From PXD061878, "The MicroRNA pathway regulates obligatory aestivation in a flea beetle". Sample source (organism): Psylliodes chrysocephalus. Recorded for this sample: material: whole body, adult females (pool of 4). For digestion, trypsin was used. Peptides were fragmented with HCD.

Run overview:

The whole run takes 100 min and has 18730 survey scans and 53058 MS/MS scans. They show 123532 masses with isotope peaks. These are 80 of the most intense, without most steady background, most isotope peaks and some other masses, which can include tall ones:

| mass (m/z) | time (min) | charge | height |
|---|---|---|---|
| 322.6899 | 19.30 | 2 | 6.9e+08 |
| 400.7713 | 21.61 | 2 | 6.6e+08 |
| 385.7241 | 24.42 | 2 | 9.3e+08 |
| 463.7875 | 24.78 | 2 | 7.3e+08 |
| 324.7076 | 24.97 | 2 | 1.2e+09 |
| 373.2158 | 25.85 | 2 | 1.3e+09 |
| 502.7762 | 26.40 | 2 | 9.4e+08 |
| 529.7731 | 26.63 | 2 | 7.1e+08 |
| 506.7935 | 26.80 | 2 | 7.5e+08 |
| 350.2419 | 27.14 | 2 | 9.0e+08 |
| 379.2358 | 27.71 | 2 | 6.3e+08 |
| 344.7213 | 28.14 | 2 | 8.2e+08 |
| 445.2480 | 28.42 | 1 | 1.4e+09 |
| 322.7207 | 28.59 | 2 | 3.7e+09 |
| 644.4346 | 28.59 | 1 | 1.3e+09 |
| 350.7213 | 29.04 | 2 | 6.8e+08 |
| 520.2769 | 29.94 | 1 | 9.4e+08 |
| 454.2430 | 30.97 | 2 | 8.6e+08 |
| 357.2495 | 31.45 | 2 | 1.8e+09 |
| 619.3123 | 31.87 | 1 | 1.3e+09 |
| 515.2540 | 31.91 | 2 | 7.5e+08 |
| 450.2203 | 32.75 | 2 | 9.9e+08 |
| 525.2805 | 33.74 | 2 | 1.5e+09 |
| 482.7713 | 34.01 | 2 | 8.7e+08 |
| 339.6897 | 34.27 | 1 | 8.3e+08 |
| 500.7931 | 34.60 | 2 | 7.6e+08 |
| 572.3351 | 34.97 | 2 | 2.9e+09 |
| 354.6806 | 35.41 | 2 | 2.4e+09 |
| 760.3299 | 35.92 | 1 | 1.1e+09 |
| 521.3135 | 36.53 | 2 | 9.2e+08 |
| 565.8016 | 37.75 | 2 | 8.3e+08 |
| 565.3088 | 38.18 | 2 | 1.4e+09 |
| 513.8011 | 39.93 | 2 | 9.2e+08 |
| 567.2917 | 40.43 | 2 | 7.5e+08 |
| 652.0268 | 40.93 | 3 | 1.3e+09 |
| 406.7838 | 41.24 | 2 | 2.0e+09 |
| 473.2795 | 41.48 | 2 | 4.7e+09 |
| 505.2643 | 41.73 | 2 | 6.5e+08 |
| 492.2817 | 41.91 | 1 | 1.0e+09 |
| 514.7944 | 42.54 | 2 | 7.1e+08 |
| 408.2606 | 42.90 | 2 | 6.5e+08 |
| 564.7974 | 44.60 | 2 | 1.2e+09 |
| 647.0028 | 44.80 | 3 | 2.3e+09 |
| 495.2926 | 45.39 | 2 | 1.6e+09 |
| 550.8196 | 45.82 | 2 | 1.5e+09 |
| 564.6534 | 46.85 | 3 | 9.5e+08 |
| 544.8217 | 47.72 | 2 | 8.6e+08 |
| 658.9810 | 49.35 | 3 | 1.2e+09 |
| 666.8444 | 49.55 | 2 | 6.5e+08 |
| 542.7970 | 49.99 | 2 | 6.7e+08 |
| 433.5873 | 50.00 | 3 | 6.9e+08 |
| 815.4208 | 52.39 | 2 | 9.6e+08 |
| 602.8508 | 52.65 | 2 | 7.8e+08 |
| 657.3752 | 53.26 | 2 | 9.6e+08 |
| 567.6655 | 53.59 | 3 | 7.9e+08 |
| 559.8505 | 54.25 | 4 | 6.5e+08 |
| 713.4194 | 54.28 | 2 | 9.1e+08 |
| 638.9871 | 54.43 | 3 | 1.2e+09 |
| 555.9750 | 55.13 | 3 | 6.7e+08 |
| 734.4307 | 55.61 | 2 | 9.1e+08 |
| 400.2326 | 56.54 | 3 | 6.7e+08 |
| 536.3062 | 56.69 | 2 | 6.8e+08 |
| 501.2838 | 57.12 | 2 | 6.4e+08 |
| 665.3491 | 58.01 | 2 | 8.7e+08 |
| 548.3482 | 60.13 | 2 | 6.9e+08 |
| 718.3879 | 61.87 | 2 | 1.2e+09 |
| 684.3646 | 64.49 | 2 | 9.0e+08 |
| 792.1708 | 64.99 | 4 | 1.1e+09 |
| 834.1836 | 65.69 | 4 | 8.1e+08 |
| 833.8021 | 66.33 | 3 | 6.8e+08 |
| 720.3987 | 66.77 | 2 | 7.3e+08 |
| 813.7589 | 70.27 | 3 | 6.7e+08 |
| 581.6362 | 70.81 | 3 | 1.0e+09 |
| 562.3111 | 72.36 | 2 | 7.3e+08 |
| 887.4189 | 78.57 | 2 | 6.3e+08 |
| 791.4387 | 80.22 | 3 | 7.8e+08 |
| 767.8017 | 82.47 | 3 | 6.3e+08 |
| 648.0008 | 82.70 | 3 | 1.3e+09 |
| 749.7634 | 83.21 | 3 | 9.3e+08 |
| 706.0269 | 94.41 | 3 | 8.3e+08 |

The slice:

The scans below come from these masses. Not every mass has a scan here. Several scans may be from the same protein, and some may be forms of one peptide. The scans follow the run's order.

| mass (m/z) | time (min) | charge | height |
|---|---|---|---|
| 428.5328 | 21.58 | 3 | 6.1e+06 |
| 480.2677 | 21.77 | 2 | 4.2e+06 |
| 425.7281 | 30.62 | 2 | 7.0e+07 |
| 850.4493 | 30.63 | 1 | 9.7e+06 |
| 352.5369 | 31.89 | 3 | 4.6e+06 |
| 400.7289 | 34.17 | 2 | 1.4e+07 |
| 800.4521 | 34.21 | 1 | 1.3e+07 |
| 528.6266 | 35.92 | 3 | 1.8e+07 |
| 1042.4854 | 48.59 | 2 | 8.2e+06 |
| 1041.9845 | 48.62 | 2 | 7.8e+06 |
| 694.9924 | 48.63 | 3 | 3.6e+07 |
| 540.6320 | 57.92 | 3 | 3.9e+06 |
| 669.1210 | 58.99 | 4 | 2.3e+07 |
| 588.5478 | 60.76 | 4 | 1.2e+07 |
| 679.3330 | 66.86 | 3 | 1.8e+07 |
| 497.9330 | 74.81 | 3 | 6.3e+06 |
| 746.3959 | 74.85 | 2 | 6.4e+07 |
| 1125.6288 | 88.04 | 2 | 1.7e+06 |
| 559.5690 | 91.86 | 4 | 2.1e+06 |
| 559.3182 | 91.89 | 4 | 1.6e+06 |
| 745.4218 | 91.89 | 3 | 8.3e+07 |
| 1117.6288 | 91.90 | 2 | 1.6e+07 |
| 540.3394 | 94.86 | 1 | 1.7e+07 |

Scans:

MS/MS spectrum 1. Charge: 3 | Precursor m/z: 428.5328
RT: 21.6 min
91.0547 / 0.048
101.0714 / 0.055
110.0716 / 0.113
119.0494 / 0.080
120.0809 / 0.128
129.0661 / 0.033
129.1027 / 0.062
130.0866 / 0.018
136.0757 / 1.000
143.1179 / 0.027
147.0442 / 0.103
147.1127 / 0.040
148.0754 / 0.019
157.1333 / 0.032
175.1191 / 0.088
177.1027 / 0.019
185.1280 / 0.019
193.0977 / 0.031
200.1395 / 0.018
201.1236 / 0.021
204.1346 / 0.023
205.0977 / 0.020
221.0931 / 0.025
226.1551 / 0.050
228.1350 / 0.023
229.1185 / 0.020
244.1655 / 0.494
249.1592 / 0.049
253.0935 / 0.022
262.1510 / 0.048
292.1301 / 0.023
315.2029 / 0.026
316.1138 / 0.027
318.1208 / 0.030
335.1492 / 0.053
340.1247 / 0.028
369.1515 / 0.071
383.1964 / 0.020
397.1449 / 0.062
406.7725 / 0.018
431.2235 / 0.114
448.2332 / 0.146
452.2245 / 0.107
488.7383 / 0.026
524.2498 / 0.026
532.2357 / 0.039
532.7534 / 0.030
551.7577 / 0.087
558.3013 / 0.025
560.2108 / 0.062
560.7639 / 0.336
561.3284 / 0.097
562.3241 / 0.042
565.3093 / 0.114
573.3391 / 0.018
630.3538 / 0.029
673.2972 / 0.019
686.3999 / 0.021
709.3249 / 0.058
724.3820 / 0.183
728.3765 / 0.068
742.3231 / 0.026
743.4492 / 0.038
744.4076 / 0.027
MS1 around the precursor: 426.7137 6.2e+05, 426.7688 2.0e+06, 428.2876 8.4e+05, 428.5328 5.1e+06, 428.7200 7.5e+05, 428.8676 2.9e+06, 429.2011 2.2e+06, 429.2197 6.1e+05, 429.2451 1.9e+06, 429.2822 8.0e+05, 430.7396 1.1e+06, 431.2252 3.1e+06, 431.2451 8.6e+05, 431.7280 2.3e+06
Call: YGSDHYIIC[Carbamidomethyl]R
Estimated probability: 99%
Marked peaks:
136.0757 immonium Y
560.7639 y9++
724.3820 y5
448.2332 y3
431.2235 y6++
110.0716 immonium H
175.1191 y1
551.7577 y9-H2O++
560.2108 b5
397.1449 int GSDH
335.1492 y2
193.0977 a2
318.1208 y2-NH3
340.1247 int SDH
488.7383 y7++
221.0931 b2
253.0935 int DH

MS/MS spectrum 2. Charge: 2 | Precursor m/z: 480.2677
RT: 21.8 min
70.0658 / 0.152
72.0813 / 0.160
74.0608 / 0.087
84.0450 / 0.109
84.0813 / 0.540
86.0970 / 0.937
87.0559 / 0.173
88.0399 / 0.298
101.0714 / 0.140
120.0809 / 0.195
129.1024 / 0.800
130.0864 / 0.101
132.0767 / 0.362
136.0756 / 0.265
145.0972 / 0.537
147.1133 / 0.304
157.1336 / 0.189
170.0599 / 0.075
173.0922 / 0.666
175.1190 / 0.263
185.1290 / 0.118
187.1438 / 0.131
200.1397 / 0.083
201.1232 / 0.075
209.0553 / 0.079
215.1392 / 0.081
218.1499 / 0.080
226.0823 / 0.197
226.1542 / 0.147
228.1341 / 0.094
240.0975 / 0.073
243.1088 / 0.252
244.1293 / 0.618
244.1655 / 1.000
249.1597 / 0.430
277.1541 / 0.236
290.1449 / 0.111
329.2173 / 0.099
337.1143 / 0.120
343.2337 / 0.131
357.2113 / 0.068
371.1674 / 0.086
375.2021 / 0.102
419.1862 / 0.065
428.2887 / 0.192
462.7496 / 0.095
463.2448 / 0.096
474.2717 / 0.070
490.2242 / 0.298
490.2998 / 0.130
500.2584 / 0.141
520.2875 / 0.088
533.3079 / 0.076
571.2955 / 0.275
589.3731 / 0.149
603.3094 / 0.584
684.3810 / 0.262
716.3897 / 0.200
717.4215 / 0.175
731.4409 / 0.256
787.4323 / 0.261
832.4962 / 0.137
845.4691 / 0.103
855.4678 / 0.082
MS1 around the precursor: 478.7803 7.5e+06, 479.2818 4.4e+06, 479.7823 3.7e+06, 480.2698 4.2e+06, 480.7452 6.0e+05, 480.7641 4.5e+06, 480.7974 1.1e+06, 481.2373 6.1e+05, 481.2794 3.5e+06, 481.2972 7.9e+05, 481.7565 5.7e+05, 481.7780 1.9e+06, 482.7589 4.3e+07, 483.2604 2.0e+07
Call: NQQVFVPK
Estimated probability: 99%
Marked peaks:
244.1655 y2
129.1024 y1-H2O
84.0813 immonium K-NH3
147.1133 y1
243.1088 b2
226.0823 b2-NH3
120.0809 immonium F
717.4215 y6
87.0559 a1
72.0813 immonium V
70.0658 immonium P
589.3731 y5
226.1542 y2-H2O
101.0714 immonium Q
343.2337 y3
490.2998 y4
84.0450 immonium Q-NH3
375.2021 int QVF
130.0864 y1-NH3
371.1674 b3
474.2717 int QVFV
Probable second peptide in the scan: TAAILAEDR, charge 2, m/z 480.26; its peaks: b2 173.0922, y1 175.1190, b3 244.1293, y2 290.1449, b4 357.2113, y3 419.1862, y4 490.2242, y5 603.3094, y6 716.3897, y7 787.4323

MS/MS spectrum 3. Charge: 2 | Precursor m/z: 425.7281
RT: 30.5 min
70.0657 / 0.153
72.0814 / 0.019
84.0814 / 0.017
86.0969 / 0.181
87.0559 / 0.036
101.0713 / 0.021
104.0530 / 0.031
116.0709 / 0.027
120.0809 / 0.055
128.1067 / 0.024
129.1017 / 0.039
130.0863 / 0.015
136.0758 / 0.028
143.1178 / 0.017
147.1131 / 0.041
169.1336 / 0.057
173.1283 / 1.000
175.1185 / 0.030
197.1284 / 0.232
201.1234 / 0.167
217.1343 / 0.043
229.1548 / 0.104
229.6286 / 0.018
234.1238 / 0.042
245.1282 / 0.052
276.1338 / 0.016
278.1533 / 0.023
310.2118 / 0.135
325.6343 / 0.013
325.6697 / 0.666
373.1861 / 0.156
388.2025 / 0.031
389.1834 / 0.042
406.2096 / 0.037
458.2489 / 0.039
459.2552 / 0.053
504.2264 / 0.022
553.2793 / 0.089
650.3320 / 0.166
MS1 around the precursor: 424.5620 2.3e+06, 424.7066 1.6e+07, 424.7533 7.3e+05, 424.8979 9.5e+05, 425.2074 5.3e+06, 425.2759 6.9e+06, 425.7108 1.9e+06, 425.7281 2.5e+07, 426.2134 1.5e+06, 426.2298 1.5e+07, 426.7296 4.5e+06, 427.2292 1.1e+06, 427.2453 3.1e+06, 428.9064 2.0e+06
Call: SIPFQMK
Estimated probability: 99%
Marked peaks:
173.1283 a2
325.6697 y5++
86.0969 immonium L/I
201.1234 b2
650.3320 y5
373.1861 int PFQ
70.0657 immonium P
553.2793 y4
120.0809 immonium F
245.1282 int PF
217.1343 int PF-CO
389.1834 y3-NH3
147.1131 y1
129.1017 y1-H2O
406.2096 y3
104.0530 immonium M
388.2025 y3-H2O
278.1533 y2
504.2264 int PFQM
101.0713 immonium Q
84.0814 immonium K-NH3
276.1338 int FQ
130.0863 y1-NH3

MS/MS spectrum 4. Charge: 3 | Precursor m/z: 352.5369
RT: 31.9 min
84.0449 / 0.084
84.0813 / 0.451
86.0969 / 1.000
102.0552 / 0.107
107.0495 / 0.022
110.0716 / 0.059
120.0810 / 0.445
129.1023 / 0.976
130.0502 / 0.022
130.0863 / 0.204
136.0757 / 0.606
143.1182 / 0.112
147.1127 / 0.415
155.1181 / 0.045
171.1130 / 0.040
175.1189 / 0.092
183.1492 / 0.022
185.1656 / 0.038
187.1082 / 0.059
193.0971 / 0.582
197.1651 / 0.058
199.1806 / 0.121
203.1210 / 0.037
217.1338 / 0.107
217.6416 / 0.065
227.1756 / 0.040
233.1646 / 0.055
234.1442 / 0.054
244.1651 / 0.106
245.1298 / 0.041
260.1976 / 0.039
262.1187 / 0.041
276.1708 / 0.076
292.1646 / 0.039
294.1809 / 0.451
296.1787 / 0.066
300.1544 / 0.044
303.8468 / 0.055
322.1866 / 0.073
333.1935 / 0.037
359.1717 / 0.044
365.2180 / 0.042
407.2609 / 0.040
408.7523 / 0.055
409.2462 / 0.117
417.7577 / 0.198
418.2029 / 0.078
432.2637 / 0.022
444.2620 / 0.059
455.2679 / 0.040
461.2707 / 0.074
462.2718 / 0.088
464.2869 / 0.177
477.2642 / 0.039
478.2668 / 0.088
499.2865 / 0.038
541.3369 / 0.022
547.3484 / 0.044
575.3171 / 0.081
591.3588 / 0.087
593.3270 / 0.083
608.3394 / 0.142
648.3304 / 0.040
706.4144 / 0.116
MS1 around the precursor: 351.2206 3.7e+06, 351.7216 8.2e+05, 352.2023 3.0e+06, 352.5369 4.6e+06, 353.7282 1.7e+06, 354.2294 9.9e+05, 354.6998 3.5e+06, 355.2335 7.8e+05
Call: GYKLEGIFK picked at isotope +1
Estimated probability: 99%
Marked peaks:
86.0969 immonium L/I
129.1023 y1-H2O
136.0757 immonium Y
193.0971 a2
294.1809 y2
84.0813 immonium K-NH3
120.0810 immonium F
147.1127 y1
130.0863 y1-NH3
417.7577 y7++
464.2869 y4
409.2462 y7-NH3++
706.4144 y6
143.1182 int GI-CO
102.0552 immonium E
462.2718 b4
84.0449 immonium E-H2O
593.3270 y5
575.3171 y5-H2O
276.1708 y2-H2O
444.2620 b4-H2O
408.7523 y7-H2O++
300.1544 int LEG
171.1130 int GI
648.3304 b6
407.2609 y3
292.1646 int YK
499.2865 y8++
333.1935 y8+++

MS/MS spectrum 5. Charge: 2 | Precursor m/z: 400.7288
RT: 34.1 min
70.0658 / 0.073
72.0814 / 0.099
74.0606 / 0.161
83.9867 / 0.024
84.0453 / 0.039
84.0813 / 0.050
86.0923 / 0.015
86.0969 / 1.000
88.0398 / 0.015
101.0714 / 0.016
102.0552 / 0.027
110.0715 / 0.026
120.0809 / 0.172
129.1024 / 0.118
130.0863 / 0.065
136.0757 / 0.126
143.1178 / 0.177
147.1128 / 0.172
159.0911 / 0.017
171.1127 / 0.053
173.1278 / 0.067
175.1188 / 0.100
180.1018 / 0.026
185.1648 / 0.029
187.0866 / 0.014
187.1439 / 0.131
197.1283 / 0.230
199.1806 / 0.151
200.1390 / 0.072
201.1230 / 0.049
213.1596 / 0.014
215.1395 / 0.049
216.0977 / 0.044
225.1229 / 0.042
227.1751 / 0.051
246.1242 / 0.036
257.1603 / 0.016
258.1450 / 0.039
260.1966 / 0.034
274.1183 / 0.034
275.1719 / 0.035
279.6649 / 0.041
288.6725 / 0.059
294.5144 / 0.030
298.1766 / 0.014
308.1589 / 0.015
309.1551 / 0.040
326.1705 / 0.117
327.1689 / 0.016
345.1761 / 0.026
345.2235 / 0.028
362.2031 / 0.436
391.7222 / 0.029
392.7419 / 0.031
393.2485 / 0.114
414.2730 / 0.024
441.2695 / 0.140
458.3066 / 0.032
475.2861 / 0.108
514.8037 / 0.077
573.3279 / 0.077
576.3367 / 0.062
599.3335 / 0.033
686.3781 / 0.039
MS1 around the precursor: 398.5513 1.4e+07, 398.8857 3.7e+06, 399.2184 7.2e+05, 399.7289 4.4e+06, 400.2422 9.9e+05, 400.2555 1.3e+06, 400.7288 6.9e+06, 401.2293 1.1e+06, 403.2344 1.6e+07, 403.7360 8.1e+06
Call: [Gln->pyro-Glu]-QLTLSQK
Estimated probability: 99%
Marked peaks:
86.0969 immonium L/I
362.2031 y3
197.1283 a2
147.1128 y1
74.0606 immonium T
187.1439 int LT-CO
129.1024 y1-H2O
326.1705 b3
475.2861 y4
173.1278 int LS-CO
130.0863 y1-NH3
576.3367 y5
288.6725 y5++
84.0813 immonium K-NH3
215.1395 int LT
201.1230 int LS
216.0977 int SQ
225.1229 b2
279.6649 y5-H2O++
258.1450 y2-NH3
84.0453 a1
275.1719 y2
391.7222 p-H2O++
345.1761 y3-NH3
101.0714 immonium Q
257.1603 y2-H2O
308.1589 b3-H2O
298.1766 a3

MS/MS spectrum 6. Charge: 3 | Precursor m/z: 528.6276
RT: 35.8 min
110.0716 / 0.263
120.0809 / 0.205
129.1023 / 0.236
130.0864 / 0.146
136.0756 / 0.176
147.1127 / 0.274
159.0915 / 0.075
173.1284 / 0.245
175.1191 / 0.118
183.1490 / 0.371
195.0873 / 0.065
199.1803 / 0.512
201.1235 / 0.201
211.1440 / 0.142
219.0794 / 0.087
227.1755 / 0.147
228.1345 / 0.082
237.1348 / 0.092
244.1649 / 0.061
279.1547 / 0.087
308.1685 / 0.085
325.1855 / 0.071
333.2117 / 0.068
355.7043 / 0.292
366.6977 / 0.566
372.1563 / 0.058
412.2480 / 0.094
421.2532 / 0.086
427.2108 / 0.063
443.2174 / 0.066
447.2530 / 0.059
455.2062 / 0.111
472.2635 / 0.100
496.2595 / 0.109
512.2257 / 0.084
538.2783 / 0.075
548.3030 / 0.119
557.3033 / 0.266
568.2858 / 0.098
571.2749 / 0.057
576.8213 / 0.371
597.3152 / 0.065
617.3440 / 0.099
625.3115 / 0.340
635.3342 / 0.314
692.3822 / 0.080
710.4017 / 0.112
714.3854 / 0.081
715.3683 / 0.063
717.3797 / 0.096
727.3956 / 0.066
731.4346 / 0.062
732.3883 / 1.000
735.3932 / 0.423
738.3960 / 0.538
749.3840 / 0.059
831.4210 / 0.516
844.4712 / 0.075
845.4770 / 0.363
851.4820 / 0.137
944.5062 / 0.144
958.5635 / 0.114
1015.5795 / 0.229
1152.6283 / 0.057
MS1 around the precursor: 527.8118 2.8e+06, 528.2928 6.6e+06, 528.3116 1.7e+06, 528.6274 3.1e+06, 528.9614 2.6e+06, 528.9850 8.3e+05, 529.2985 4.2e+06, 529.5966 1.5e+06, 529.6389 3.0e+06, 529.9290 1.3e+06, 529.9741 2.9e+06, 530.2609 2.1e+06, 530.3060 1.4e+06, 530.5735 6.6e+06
Call: ISMVHGLLPSTNSVK picked at isotope +1
Estimated probability: 99%
Marked peaks:
732.3883 y7
366.6977 y7++
738.3960 b7
199.1803 int LL-CO
735.3932 y14++
183.1490 int LP-CO
576.8213 y11++
845.4770 y8
625.3115 b6
635.3342 y6
147.1127 y1
110.0716 immonium H
173.1284 a2
129.1023 y1-H2O
1015.5795 y10
201.1235 b2
227.1755 int LL
130.0864 y1-NH3
211.1440 int LP
851.4820 b8
548.3030 y5
958.5635 y9
710.4017 a7
455.2062 int SMVH
617.3440 y12-H2O++
568.2858 b5
237.1348 int VH
219.0794 int SM
421.2532 int HGLL
714.3854 y7-H2O
333.2117 y3
195.0873 int HG
597.3152 a6
715.3683 y7-NH3
447.2530 y4
1152.6283 y11

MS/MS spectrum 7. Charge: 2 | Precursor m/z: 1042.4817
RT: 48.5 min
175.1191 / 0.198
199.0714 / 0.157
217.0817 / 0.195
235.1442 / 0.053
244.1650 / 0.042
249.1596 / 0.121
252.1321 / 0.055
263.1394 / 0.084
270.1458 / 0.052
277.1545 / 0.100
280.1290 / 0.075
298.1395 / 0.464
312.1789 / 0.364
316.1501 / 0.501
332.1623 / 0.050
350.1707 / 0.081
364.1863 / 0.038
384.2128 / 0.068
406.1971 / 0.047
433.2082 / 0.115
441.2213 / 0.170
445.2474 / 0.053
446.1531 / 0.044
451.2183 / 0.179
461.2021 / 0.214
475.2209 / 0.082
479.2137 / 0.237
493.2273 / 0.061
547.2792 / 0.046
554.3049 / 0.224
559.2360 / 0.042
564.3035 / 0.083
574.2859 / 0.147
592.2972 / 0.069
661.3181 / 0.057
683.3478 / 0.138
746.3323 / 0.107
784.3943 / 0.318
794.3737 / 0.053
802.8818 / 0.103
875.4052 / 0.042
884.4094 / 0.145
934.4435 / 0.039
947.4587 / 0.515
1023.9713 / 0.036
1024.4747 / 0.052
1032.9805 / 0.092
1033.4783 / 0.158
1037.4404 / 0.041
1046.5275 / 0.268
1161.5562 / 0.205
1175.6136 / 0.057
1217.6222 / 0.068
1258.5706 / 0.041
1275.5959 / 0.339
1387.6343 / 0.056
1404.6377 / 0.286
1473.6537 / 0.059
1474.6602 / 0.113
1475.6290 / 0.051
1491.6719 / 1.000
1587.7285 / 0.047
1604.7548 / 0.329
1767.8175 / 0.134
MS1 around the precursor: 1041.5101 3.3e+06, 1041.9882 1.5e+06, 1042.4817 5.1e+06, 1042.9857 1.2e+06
Call: ESVYLSENDVYTELEHR picked at isotope +1
Estimated probability: 99%
Marked peaks:
1491.6719 y12
947.4587 y7
316.1501 b3
298.1395 b3-H2O
312.1789 y2
1275.5959 y10
1604.7548 y13
784.3943 y6
1404.6377 y11
1046.5275 y8
479.2137 b4
554.3049 y4
461.2021 b4-H2O
1161.5562 y9
175.1191 y1
217.0817 b2
451.2183 a4
441.2213 y3
1033.4783 p-NH3++
199.0714 b2-H2O
574.2859 b5-H2O
884.4094 y14++
683.3478 y5
1767.8175 y14
249.1596 int YL-CO
1474.6602 y12-H2O isotope
746.3323 y12++
802.8818 y13++
277.1545 int YL
1032.9805 p-H2O++
263.1394 int VY
564.3035 a5
350.1707 int SVY
592.2972 b5
493.2273 int YLSE
1473.6537 y12-H2O
661.3181 b6-H2O
794.3737 y13-NH3++
235.1442 int VY-CO
332.1623 int SVY-H2O
1587.7285 y13-NH3
446.1531 int SEND
875.4052 y14-H2O++
1258.5706 y10-NH3
1037.4404 b9
364.1863 int YLS

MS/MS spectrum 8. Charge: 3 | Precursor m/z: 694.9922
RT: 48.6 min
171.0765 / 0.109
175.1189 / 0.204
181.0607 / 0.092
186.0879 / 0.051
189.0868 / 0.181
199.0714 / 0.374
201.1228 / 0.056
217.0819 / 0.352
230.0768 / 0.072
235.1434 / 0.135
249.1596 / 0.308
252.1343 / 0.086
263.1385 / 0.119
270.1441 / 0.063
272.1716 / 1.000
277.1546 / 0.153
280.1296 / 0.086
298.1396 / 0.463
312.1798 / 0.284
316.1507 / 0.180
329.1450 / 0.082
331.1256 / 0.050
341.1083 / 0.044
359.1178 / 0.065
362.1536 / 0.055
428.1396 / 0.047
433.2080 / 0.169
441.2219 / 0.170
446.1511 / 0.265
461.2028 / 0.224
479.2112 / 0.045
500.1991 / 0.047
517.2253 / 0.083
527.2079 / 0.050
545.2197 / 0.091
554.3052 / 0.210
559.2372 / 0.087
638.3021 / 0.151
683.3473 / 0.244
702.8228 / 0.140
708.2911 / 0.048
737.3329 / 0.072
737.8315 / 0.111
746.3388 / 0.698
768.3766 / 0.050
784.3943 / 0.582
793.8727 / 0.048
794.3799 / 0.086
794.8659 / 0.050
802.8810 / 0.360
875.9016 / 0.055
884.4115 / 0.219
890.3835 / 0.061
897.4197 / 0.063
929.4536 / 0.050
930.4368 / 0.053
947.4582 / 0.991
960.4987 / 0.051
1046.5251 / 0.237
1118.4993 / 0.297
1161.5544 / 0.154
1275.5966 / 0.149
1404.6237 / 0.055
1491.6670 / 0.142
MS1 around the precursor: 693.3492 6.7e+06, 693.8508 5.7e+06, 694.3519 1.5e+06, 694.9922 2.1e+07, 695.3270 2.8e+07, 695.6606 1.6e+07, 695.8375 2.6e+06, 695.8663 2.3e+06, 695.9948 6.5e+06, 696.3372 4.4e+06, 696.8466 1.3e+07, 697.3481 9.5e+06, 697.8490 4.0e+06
Call: ESVYLSENDVYTELEHR
Estimated probability: 99%
Marked peaks:
947.4582 y7
746.3388 y12++
784.3943 y6
298.1396 b3-H2O
199.0714 b2-H2O
802.8810 y13++
217.0819 b2
249.1596 int YL-CO
1118.4993 b10-H2O
312.1798 y2
446.1511 int SEND
683.3473 y5
1046.5251 y8
461.2028 b4-H2O
884.4115 y14++
554.3052 y4
175.1189 y1
189.0868 a2
316.1507 b3
441.2219 y3
1161.5544 y9
277.1546 int YL
638.3021 y10++
1275.5966 y10
1491.6670 y12
702.8228 y11++
235.1434 int VY-CO
263.1385 int VY
737.8315 y12-NH3++
794.3799 y13-H2O++ isotope
329.1450 int NDV
737.3329 y12-H2O++
230.0768 int ND
359.1178 int END
201.1228 int LS
875.9016 y14-NH3++
930.4368 y7-NH3
929.4536 y7-H2O
331.1256 int SEN
793.8727 y13-H2O++
479.2112 b4
341.1083 int END-H2O

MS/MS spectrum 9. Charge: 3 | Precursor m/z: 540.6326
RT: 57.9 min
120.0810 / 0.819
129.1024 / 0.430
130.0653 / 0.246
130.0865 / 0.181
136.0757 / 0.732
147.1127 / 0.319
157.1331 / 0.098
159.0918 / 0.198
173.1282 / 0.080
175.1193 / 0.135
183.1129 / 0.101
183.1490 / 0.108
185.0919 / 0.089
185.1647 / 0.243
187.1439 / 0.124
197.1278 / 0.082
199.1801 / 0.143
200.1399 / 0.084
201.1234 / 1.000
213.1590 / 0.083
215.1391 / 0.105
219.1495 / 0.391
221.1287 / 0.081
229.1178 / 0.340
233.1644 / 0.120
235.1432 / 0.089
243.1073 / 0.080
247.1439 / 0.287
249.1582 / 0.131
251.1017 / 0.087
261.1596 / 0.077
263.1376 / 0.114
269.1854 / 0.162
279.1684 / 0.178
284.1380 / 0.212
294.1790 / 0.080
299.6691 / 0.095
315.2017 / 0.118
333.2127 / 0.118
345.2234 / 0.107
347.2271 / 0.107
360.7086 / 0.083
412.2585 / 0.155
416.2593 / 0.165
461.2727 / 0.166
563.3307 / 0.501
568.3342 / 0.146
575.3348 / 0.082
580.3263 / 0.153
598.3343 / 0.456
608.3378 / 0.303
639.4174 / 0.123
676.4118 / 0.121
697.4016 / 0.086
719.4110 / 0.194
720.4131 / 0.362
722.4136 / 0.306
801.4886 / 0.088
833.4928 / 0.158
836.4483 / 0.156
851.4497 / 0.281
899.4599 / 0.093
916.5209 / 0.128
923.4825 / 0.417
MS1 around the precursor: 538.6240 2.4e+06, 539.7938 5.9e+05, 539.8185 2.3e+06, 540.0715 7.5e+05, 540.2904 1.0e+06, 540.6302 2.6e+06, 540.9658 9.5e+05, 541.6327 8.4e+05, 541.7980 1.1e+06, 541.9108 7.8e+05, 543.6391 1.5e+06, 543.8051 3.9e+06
Call: KSVPWVSDLFNTVK
Estimated probability: 99%
Marked peaks:
120.0810 immonium F
598.3343 b5
129.1024 y1-H2O
923.4825 y8
147.1127 y1
608.3378 y5
159.0918 immonium W
130.0865 y1-NH3
461.2727 y4
836.4483 y7
412.2585 b4
580.3263 b5-H2O
315.2017 b3
347.2271 y3
299.6691 b5++
899.4599 b8
697.4016 b6

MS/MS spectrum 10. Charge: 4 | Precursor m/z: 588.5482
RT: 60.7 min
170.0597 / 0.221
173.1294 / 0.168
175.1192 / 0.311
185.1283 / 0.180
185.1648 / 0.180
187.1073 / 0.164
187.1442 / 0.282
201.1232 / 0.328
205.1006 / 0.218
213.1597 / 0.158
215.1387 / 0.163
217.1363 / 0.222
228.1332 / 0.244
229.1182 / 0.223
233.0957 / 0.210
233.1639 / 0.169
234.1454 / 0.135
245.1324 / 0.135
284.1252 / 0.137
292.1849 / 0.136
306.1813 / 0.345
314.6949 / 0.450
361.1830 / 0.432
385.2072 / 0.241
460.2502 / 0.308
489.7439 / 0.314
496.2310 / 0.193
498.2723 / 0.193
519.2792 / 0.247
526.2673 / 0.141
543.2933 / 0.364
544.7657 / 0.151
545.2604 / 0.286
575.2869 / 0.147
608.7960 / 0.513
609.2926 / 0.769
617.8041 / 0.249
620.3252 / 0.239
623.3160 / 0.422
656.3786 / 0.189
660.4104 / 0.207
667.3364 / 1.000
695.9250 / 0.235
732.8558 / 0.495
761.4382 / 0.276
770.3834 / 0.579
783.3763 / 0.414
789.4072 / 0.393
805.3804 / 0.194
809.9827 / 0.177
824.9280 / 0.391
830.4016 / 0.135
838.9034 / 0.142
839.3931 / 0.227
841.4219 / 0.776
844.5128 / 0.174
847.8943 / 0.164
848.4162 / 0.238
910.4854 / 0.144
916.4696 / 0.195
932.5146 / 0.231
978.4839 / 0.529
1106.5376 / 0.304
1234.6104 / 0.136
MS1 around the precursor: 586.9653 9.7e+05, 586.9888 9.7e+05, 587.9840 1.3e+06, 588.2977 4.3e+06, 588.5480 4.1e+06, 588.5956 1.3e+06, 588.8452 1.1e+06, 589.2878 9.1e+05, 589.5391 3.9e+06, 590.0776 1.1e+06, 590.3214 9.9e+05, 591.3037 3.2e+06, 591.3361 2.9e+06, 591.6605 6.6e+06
Call: WKDLIETMVQQHAFYVGER picked at isotope +1
Estimated probability: 99%
Marked peaks:
667.3364 y11++
841.4219 y7
609.2926 y10-NH3++
770.3834 y6
978.4839 y8
608.7960 y10-H2O++
732.8558 y12++
361.1830 y3
623.3160 y5
783.3763 y13++
543.2933 b4
201.1232 int DL-CO
489.7439 y8++
175.1192 y1
460.2502 y4
1106.5376 y9
545.2604 y9-NH3++
617.8041 y10++
228.1332 int VQ
839.3931 y14-NH3++
229.1182 int DL
205.1006 int TM-CO
233.0957 int TM
656.3786 b5
847.8943 y14++
544.7657 y9-H2O++
838.9034 y14-H2O++
526.2673 b4-NH3

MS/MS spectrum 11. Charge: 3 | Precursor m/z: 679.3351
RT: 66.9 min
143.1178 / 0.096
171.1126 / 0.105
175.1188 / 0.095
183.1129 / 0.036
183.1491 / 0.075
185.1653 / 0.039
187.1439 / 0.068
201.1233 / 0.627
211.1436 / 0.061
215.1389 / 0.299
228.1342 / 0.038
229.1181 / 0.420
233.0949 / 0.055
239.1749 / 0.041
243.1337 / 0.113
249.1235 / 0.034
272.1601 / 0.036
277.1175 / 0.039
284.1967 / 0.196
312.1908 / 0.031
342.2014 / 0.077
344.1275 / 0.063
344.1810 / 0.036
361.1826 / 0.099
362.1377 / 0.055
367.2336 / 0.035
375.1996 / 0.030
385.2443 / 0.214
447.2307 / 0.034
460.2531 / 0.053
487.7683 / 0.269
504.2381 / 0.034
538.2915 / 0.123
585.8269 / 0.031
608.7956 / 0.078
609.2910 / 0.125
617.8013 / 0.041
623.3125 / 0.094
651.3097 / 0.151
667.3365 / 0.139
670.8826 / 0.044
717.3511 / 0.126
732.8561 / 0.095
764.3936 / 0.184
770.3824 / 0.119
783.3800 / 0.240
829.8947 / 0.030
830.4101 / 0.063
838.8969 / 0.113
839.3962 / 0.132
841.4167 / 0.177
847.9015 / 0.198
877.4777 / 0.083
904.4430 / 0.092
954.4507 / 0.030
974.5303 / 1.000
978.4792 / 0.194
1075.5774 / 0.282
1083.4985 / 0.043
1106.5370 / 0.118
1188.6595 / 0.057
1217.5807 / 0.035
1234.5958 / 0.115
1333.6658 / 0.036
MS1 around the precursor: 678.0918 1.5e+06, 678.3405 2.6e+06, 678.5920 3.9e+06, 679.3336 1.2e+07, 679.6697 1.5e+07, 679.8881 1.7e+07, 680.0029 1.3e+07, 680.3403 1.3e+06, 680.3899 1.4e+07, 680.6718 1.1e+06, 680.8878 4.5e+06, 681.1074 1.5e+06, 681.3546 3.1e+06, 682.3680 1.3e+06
Call: DLIETMVQQHAFYVGER
Estimated probability: 99%
Marked peaks:
201.1233 a2
229.1181 b2
215.1389 int IE-CO
783.3800 y13++
847.9015 y14++
978.4792 y8
841.4167 y7
667.3365 y11++
839.3962 y14-H2O++ isotope
609.2910 y10-NH3++
770.3824 y6
1106.5370 y9
1234.5958 y10
243.1337 int IE
838.8969 y14-H2O++
361.1826 y3
175.1188 y1
732.8561 y12++
623.3125 y5
904.4430 y15++
608.7956 y10-H2O++
342.2014 b3
344.1275 int ETM-H2O
362.1377 int ETM
233.0949 int TM
460.2531 y4
617.8013 y10++
228.1342 int VQ
344.1810 int IET
1333.6658 y11
829.8947 b14-NH3++
Probable second peptide in the scan: GLITPIIFEAER, charge 2, m/z 679.89; its peaks: b2 171.1126, b3 284.1967, y3 375.1996, b4 385.2443, y4 504.2381, y5 651.3097, y6 764.3936, y7 877.4777, y8 974.5303, y9 1075.5774, y10 1188.6595

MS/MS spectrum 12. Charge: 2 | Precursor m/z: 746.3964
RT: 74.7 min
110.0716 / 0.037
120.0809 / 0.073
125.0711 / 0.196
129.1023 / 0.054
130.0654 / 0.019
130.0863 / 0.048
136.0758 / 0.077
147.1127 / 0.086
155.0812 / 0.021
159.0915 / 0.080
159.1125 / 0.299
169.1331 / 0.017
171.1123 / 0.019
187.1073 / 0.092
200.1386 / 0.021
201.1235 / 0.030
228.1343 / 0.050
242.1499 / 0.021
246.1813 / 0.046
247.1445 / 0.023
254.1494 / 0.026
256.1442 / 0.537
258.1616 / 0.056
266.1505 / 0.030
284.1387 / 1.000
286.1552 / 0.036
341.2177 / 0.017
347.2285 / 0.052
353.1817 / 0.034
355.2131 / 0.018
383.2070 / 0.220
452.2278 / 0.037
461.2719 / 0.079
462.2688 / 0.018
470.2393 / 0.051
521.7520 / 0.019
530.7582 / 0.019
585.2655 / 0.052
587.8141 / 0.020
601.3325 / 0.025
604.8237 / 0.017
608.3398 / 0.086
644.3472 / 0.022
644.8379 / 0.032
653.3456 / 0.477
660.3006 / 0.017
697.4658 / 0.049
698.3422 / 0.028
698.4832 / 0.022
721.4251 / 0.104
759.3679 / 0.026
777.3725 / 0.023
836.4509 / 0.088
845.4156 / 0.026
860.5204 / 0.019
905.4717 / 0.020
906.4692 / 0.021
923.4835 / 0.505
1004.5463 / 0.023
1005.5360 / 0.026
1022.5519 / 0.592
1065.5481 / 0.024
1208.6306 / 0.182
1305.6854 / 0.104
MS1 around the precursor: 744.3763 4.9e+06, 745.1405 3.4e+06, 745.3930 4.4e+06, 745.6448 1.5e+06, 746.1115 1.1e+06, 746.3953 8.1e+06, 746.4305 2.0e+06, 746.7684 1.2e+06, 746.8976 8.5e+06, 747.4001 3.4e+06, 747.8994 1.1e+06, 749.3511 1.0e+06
Relative to scan 9, the neutral mass is about 128.10 Da lighter. Recurring here: that scan's y1, y3, y4, y5, y7 and y8. Moved by the same mass: scan 9's b3 to 187.1073 (b2 here), b5 to 470.2393 (b4 here).
Call: SVPWVSDLFNTVK
Estimated probability: 99%
Marked peaks:
284.1387 int PW
1022.5519 y9
256.1442 int PW-CO
923.4835 y8
653.3456 y11++
159.1125 a2
383.2070 int VPW
1208.6306 y10
721.4251 y6
1305.6854 y11
187.1073 b2
836.4509 y7
147.1127 y1
608.3398 y5
159.0915 immonium W
461.2719 y4
120.0809 immonium F
258.1616 int WV-CO
129.1023 y1-H2O
585.2655 int PWVSD
347.2285 y3
470.2393 b4
130.0863 y1-NH3
246.1813 y2
452.2278 b4-H2O
286.1552 int WV
644.8379 y11-NH3++
201.1235 int TV
266.1505 b3-H2O
1004.5463 y9-H2O
906.4692 y8-H2O isotope
905.4717 y8-H2O
604.8237 y10++
Probable second peptide in the scan: GGLITFHGPGQLVVYPILNLK, charge 3, m/z 746.10; its peaks: b3 228.1343, b4 341.2177, y6 697.4658, y7 860.5204, b11 1065.5481

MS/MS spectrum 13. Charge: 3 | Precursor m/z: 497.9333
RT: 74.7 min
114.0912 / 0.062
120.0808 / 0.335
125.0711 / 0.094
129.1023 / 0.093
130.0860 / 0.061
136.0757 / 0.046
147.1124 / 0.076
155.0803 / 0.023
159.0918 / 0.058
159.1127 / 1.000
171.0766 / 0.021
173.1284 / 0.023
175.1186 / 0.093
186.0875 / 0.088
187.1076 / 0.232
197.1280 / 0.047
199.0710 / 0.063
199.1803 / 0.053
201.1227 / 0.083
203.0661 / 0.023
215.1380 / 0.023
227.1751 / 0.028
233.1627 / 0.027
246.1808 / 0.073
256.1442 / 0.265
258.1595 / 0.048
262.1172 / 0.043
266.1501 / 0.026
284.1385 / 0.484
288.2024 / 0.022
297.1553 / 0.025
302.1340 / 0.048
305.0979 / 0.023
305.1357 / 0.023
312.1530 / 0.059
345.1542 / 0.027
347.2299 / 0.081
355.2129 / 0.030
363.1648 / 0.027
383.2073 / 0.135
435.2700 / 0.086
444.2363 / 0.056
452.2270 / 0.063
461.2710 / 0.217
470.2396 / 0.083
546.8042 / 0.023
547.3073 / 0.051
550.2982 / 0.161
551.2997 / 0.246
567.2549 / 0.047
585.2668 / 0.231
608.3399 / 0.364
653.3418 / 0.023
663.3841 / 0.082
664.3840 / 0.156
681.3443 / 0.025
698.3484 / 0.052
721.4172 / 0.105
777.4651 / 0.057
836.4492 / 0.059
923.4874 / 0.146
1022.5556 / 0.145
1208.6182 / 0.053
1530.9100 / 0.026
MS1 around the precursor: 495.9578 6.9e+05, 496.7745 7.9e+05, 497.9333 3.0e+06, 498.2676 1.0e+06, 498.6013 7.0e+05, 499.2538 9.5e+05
The same neutral mass as scan 12, at another charge and at about the same time. Recurring here: that scan's y4, y5, y6, y7, y8, y9, y10 and y11++.
Call: SVPWVSDLFNTVK
Estimated probability: 99%
Marked peaks:
159.1127 a2
284.1385 int PW
608.3399 y5
120.0808 immonium F
256.1442 int PW-CO
551.2997 b5-H2O
187.1076 b2
585.2668 int PWVSD
461.2710 y4
923.4874 y8
1022.5556 y9
383.2073 int VPW
721.4172 y6
129.1023 y1-H2O
201.1227 int TV
470.2396 b4
347.2299 y3
147.1124 y1
246.1808 y2
452.2270 b4-H2O
130.0860 y1-NH3
836.4492 y7
159.0918 immonium W
1208.6182 y10
698.3484 int PWVSDL
302.1340 int VSD
197.1280 int VP
262.1172 int FN
363.1648 int FNT
345.1542 int FNT-H2O
266.1501 b3-H2O
653.3418 y11++
173.1284 int TV-CO
203.0661 int SD

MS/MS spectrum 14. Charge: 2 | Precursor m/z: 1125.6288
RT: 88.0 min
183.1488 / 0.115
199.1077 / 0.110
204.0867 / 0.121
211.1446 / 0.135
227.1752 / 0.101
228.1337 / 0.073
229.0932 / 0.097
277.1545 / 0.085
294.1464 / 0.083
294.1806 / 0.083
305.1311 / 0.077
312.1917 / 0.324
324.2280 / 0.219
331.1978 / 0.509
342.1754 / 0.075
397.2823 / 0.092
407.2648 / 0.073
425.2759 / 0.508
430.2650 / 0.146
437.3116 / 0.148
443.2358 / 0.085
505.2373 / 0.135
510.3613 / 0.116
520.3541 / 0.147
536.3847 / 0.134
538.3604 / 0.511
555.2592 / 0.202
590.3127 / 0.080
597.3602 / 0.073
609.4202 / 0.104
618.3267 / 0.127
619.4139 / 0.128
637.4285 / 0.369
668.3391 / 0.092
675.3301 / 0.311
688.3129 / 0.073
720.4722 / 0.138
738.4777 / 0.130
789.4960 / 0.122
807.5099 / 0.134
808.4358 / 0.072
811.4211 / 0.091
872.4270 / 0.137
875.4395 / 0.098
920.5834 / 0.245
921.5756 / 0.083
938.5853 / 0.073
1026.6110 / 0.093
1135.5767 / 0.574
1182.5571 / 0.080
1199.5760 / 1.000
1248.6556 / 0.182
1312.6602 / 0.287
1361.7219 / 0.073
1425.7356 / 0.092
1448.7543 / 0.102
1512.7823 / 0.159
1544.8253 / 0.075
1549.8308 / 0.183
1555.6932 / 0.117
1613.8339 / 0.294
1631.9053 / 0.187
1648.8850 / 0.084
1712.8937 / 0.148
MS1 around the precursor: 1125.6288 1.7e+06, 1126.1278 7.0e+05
Call: TPILLVTSLIPTEGFINFM[Oxidation]K
Estimated probability: 99%
Marked peaks:
1199.5760 y10
1135.5767 y10-CH4SO
538.3604 b5
425.2759 b4
637.4285 b6
312.1917 b3
1613.8339 y14
1312.6602 y11
920.5834 b9-H2O
324.2280 int PIL
555.2592 y4
1549.8308 y14-CH4SO
1248.6556 y11-CH4SO
1512.7823 y13
1712.8937 y15
437.3116 int PILL
520.3541 b5-H2O
720.4722 b7-H2O
872.4270 y7
211.1446 int PI
536.3847 int PILLV
738.4777 b7
619.4139 b6-H2O
510.3613 a5
183.1488 int PI-CO
199.1077 b2
227.1752 int IL
668.3391 y5
397.2823 a4
1425.7356 y12
1648.8850 y15-CH4SO
294.1806 b3-H2O
294.1464 y2
1182.5571 y10-NH3
407.2648 b4-H2O
938.5853 b9
228.1337 int IN
808.4358 y7-CH4SO

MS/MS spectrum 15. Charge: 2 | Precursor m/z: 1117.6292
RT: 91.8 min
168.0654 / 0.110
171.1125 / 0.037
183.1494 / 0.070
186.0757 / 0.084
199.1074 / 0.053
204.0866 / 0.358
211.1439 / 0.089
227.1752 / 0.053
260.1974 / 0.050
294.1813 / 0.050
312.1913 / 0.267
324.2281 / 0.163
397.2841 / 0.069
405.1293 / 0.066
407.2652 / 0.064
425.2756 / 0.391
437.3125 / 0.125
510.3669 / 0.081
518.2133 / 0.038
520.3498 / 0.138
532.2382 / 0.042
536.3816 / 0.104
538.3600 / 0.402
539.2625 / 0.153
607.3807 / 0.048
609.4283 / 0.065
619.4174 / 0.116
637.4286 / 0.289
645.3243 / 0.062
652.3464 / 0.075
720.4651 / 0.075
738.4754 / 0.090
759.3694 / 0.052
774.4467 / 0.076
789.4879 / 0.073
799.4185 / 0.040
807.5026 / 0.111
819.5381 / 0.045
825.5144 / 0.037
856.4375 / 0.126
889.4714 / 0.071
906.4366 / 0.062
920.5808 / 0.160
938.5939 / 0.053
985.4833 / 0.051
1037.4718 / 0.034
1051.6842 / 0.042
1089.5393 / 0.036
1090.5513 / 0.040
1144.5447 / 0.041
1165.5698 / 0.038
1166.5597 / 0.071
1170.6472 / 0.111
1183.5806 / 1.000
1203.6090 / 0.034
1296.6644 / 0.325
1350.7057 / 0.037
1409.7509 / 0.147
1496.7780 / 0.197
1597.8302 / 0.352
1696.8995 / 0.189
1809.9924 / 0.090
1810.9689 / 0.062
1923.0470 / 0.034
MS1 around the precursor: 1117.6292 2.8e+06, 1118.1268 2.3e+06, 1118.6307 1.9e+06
Against scan 14, this peptide measures about 16.00 Da lighter. Shared peaks include scan 14's b2, b3, b4, b5, b6, b7 and b9. Moved by the same mass: scan 14's y4 to 539.2625, y5 to 652.3464, y7 to 856.4375, y10 to 1183.5806, y11 to 1296.6644.
Call: TPILLVTSLIPTEGFINFMK
Estimated probability: 99%
Marked peaks:
1183.5806 y10
538.3600 b5
425.2756 b4
1597.8302 y14
1296.6644 y11
637.4286 b6
312.1913 b3
1496.7780 y13
1696.8995 y15
324.2281 int PIL
920.5808 b9-H2O
539.2625 y4
1409.7509 y12
520.3498 b5-H2O
856.4375 y7
437.3125 int PILL
619.4174 b6-H2O
807.5026 b8-H2O
536.3816 int PILLV
1809.9924 y16
738.4754 b7
211.1439 int PI
510.3669 a5
652.3464 y5
720.4651 b7-H2O
1166.5597 y10-NH3
183.1494 int PI-CO
397.2841 a4
407.2652 b4-H2O
645.3243 int PTEGFI
227.1752 int IL
938.5939 b9
199.1074 b2
985.4833 y8
294.1813 b3-H2O
1051.6842 b10
532.2382 int PTEGF
799.4185 y6
1165.5698 y10-H2O
825.5144 b8
171.1125 a2

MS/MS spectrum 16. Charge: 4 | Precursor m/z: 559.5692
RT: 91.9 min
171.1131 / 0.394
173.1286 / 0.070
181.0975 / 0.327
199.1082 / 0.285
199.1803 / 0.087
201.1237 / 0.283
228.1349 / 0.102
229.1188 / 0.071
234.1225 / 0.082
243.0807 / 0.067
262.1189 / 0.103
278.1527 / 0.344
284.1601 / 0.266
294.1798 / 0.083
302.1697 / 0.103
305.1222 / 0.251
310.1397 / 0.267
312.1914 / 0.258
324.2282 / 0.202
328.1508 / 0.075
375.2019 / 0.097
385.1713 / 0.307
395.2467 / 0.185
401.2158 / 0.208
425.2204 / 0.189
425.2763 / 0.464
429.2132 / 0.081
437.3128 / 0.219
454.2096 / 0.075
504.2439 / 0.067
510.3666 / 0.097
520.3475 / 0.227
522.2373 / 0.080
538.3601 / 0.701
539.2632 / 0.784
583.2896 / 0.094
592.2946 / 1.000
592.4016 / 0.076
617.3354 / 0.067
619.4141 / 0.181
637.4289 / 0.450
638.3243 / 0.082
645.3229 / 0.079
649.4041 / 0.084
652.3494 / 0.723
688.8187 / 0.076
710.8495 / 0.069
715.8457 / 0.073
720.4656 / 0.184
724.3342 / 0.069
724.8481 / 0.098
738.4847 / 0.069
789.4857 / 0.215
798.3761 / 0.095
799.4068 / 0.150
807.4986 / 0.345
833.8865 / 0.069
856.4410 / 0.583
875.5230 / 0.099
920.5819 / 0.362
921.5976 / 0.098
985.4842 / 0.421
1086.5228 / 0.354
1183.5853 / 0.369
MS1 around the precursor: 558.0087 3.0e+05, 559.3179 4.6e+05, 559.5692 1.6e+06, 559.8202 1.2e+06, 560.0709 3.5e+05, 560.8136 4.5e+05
Call: TPILLVTSLIPTEGFINFMK picked at isotope +1
Estimated probability: 99%
Marked peaks:
592.2946 y10++
539.2632 y4
652.3494 y5
538.3601 b5
856.4410 y7
425.2763 b4
637.4289 b6
985.4842 y8
171.1131 a2
1183.5853 y10
920.5819 b9-H2O
1086.5228 y9
807.4986 b8-H2O
278.1527 y2
181.0975 b2-H2O
385.1713 int PTEG
199.1082 b2
201.1237 int VT
310.1397 int PTE-H2O
284.1601 int TSL-H2O
312.1914 b3
520.3475 b5-H2O
437.3128 int PILL
324.2282 int PIL
425.2204 y3
720.4656 b7-H2O
619.4141 b6-H2O
799.4068 y6
262.1189 int NF
302.1697 int TSL
228.1349 int IN
510.3666 a5
375.2019 int FIN
583.2896 y10-H2O++
294.1798 b3-H2O
234.1225 int NF-CO
522.2373 y4-NH3
645.3229 int PTEGFI
328.1508 int PTE
173.1286 int VT-CO
738.4847 b7

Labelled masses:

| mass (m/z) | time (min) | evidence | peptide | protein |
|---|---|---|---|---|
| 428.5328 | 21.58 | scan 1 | YGSDHYIIC[Carbamidomethyl]R | Uncharacterized protein (A0A9P0GMS7) |
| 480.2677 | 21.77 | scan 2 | NQQVFVPK | Uncharacterized protein (A0A9P0GMS7) |
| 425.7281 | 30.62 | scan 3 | SIPFQMK | Uncharacterized protein (A0A9P0GMS7) |
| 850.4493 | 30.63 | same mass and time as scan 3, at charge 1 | SIPFQMK | Uncharacterized protein (A0A9P0GMS7) |
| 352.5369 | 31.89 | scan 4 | GYKLEGIFK picked at isotope +1 | Uncharacterized protein (A0A9P0GMS7) |
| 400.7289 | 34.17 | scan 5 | [Gln->pyro-Glu]-QLTLSQK | Uncharacterized protein (A0A9P0GMS7) |
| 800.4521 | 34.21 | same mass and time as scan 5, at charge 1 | [Gln->pyro-Glu]-QLTLSQK | Uncharacterized protein (A0A9P0GMS7) |
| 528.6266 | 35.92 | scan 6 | ISMVHGLLPSTNSVK picked at isotope +1 | Uncharacterized protein (A0A9P0GMS7) |
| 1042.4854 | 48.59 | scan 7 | ESVYLSENDVYTELEHR picked at isotope +1 | Uncharacterized protein (A0A9P0GMS7) |
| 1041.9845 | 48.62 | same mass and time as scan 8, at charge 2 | ESVYLSENDVYTELEHR | Uncharacterized protein (A0A9P0GMS7) |
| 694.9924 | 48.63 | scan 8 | ESVYLSENDVYTELEHR | Uncharacterized protein (A0A9P0GMS7) |
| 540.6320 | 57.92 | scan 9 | KSVPWVSDLFNTVK | Uncharacterized protein (A0A9P0GMS7) |
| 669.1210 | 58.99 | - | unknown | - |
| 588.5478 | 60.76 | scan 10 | WKDLIETMVQQHAFYVGER picked at isotope +1 | Uncharacterized protein (A0A9P0GMS7) |
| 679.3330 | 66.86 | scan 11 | DLIETMVQQHAFYVGER | Uncharacterized protein (A0A9P0GMS7) |
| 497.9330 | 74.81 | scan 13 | SVPWVSDLFNTVK | Uncharacterized protein (A0A9P0GMS7) |
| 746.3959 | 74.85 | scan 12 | SVPWVSDLFNTVK | Uncharacterized protein (A0A9P0GMS7) |
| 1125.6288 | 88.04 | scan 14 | TPILLVTSLIPTEGFINFM[Oxidation]K | Uncharacterized protein (A0A9P0GMS7) |
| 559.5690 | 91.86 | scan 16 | TPILLVTSLIPTEGFINFMK picked at isotope +1 | Uncharacterized protein (A0A9P0GMS7) |
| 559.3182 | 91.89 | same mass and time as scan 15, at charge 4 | TPILLVTSLIPTEGFINFMK | Uncharacterized protein (A0A9P0GMS7) |
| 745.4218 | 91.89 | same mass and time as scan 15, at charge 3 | TPILLVTSLIPTEGFINFMK | Uncharacterized protein (A0A9P0GMS7) |
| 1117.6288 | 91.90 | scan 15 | TPILLVTSLIPTEGFINFMK | Uncharacterized protein (A0A9P0GMS7) |
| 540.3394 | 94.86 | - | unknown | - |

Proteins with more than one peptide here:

- Scans 1, 2, 3, 4, 5, 6, 7, 8, 9, 10, 11, 12, 13, 14, 15 and 16: 12 peptides of Uncharacterized protein (PSYICH_LOCUS14928, A0A9P0GMS7). These scans cover residues 965-990, 994-1000, 1012-1038, 1043-1057, 1079-1085, 1223-1232, 1257-1270 and 1275-1294 of its 2132 residues.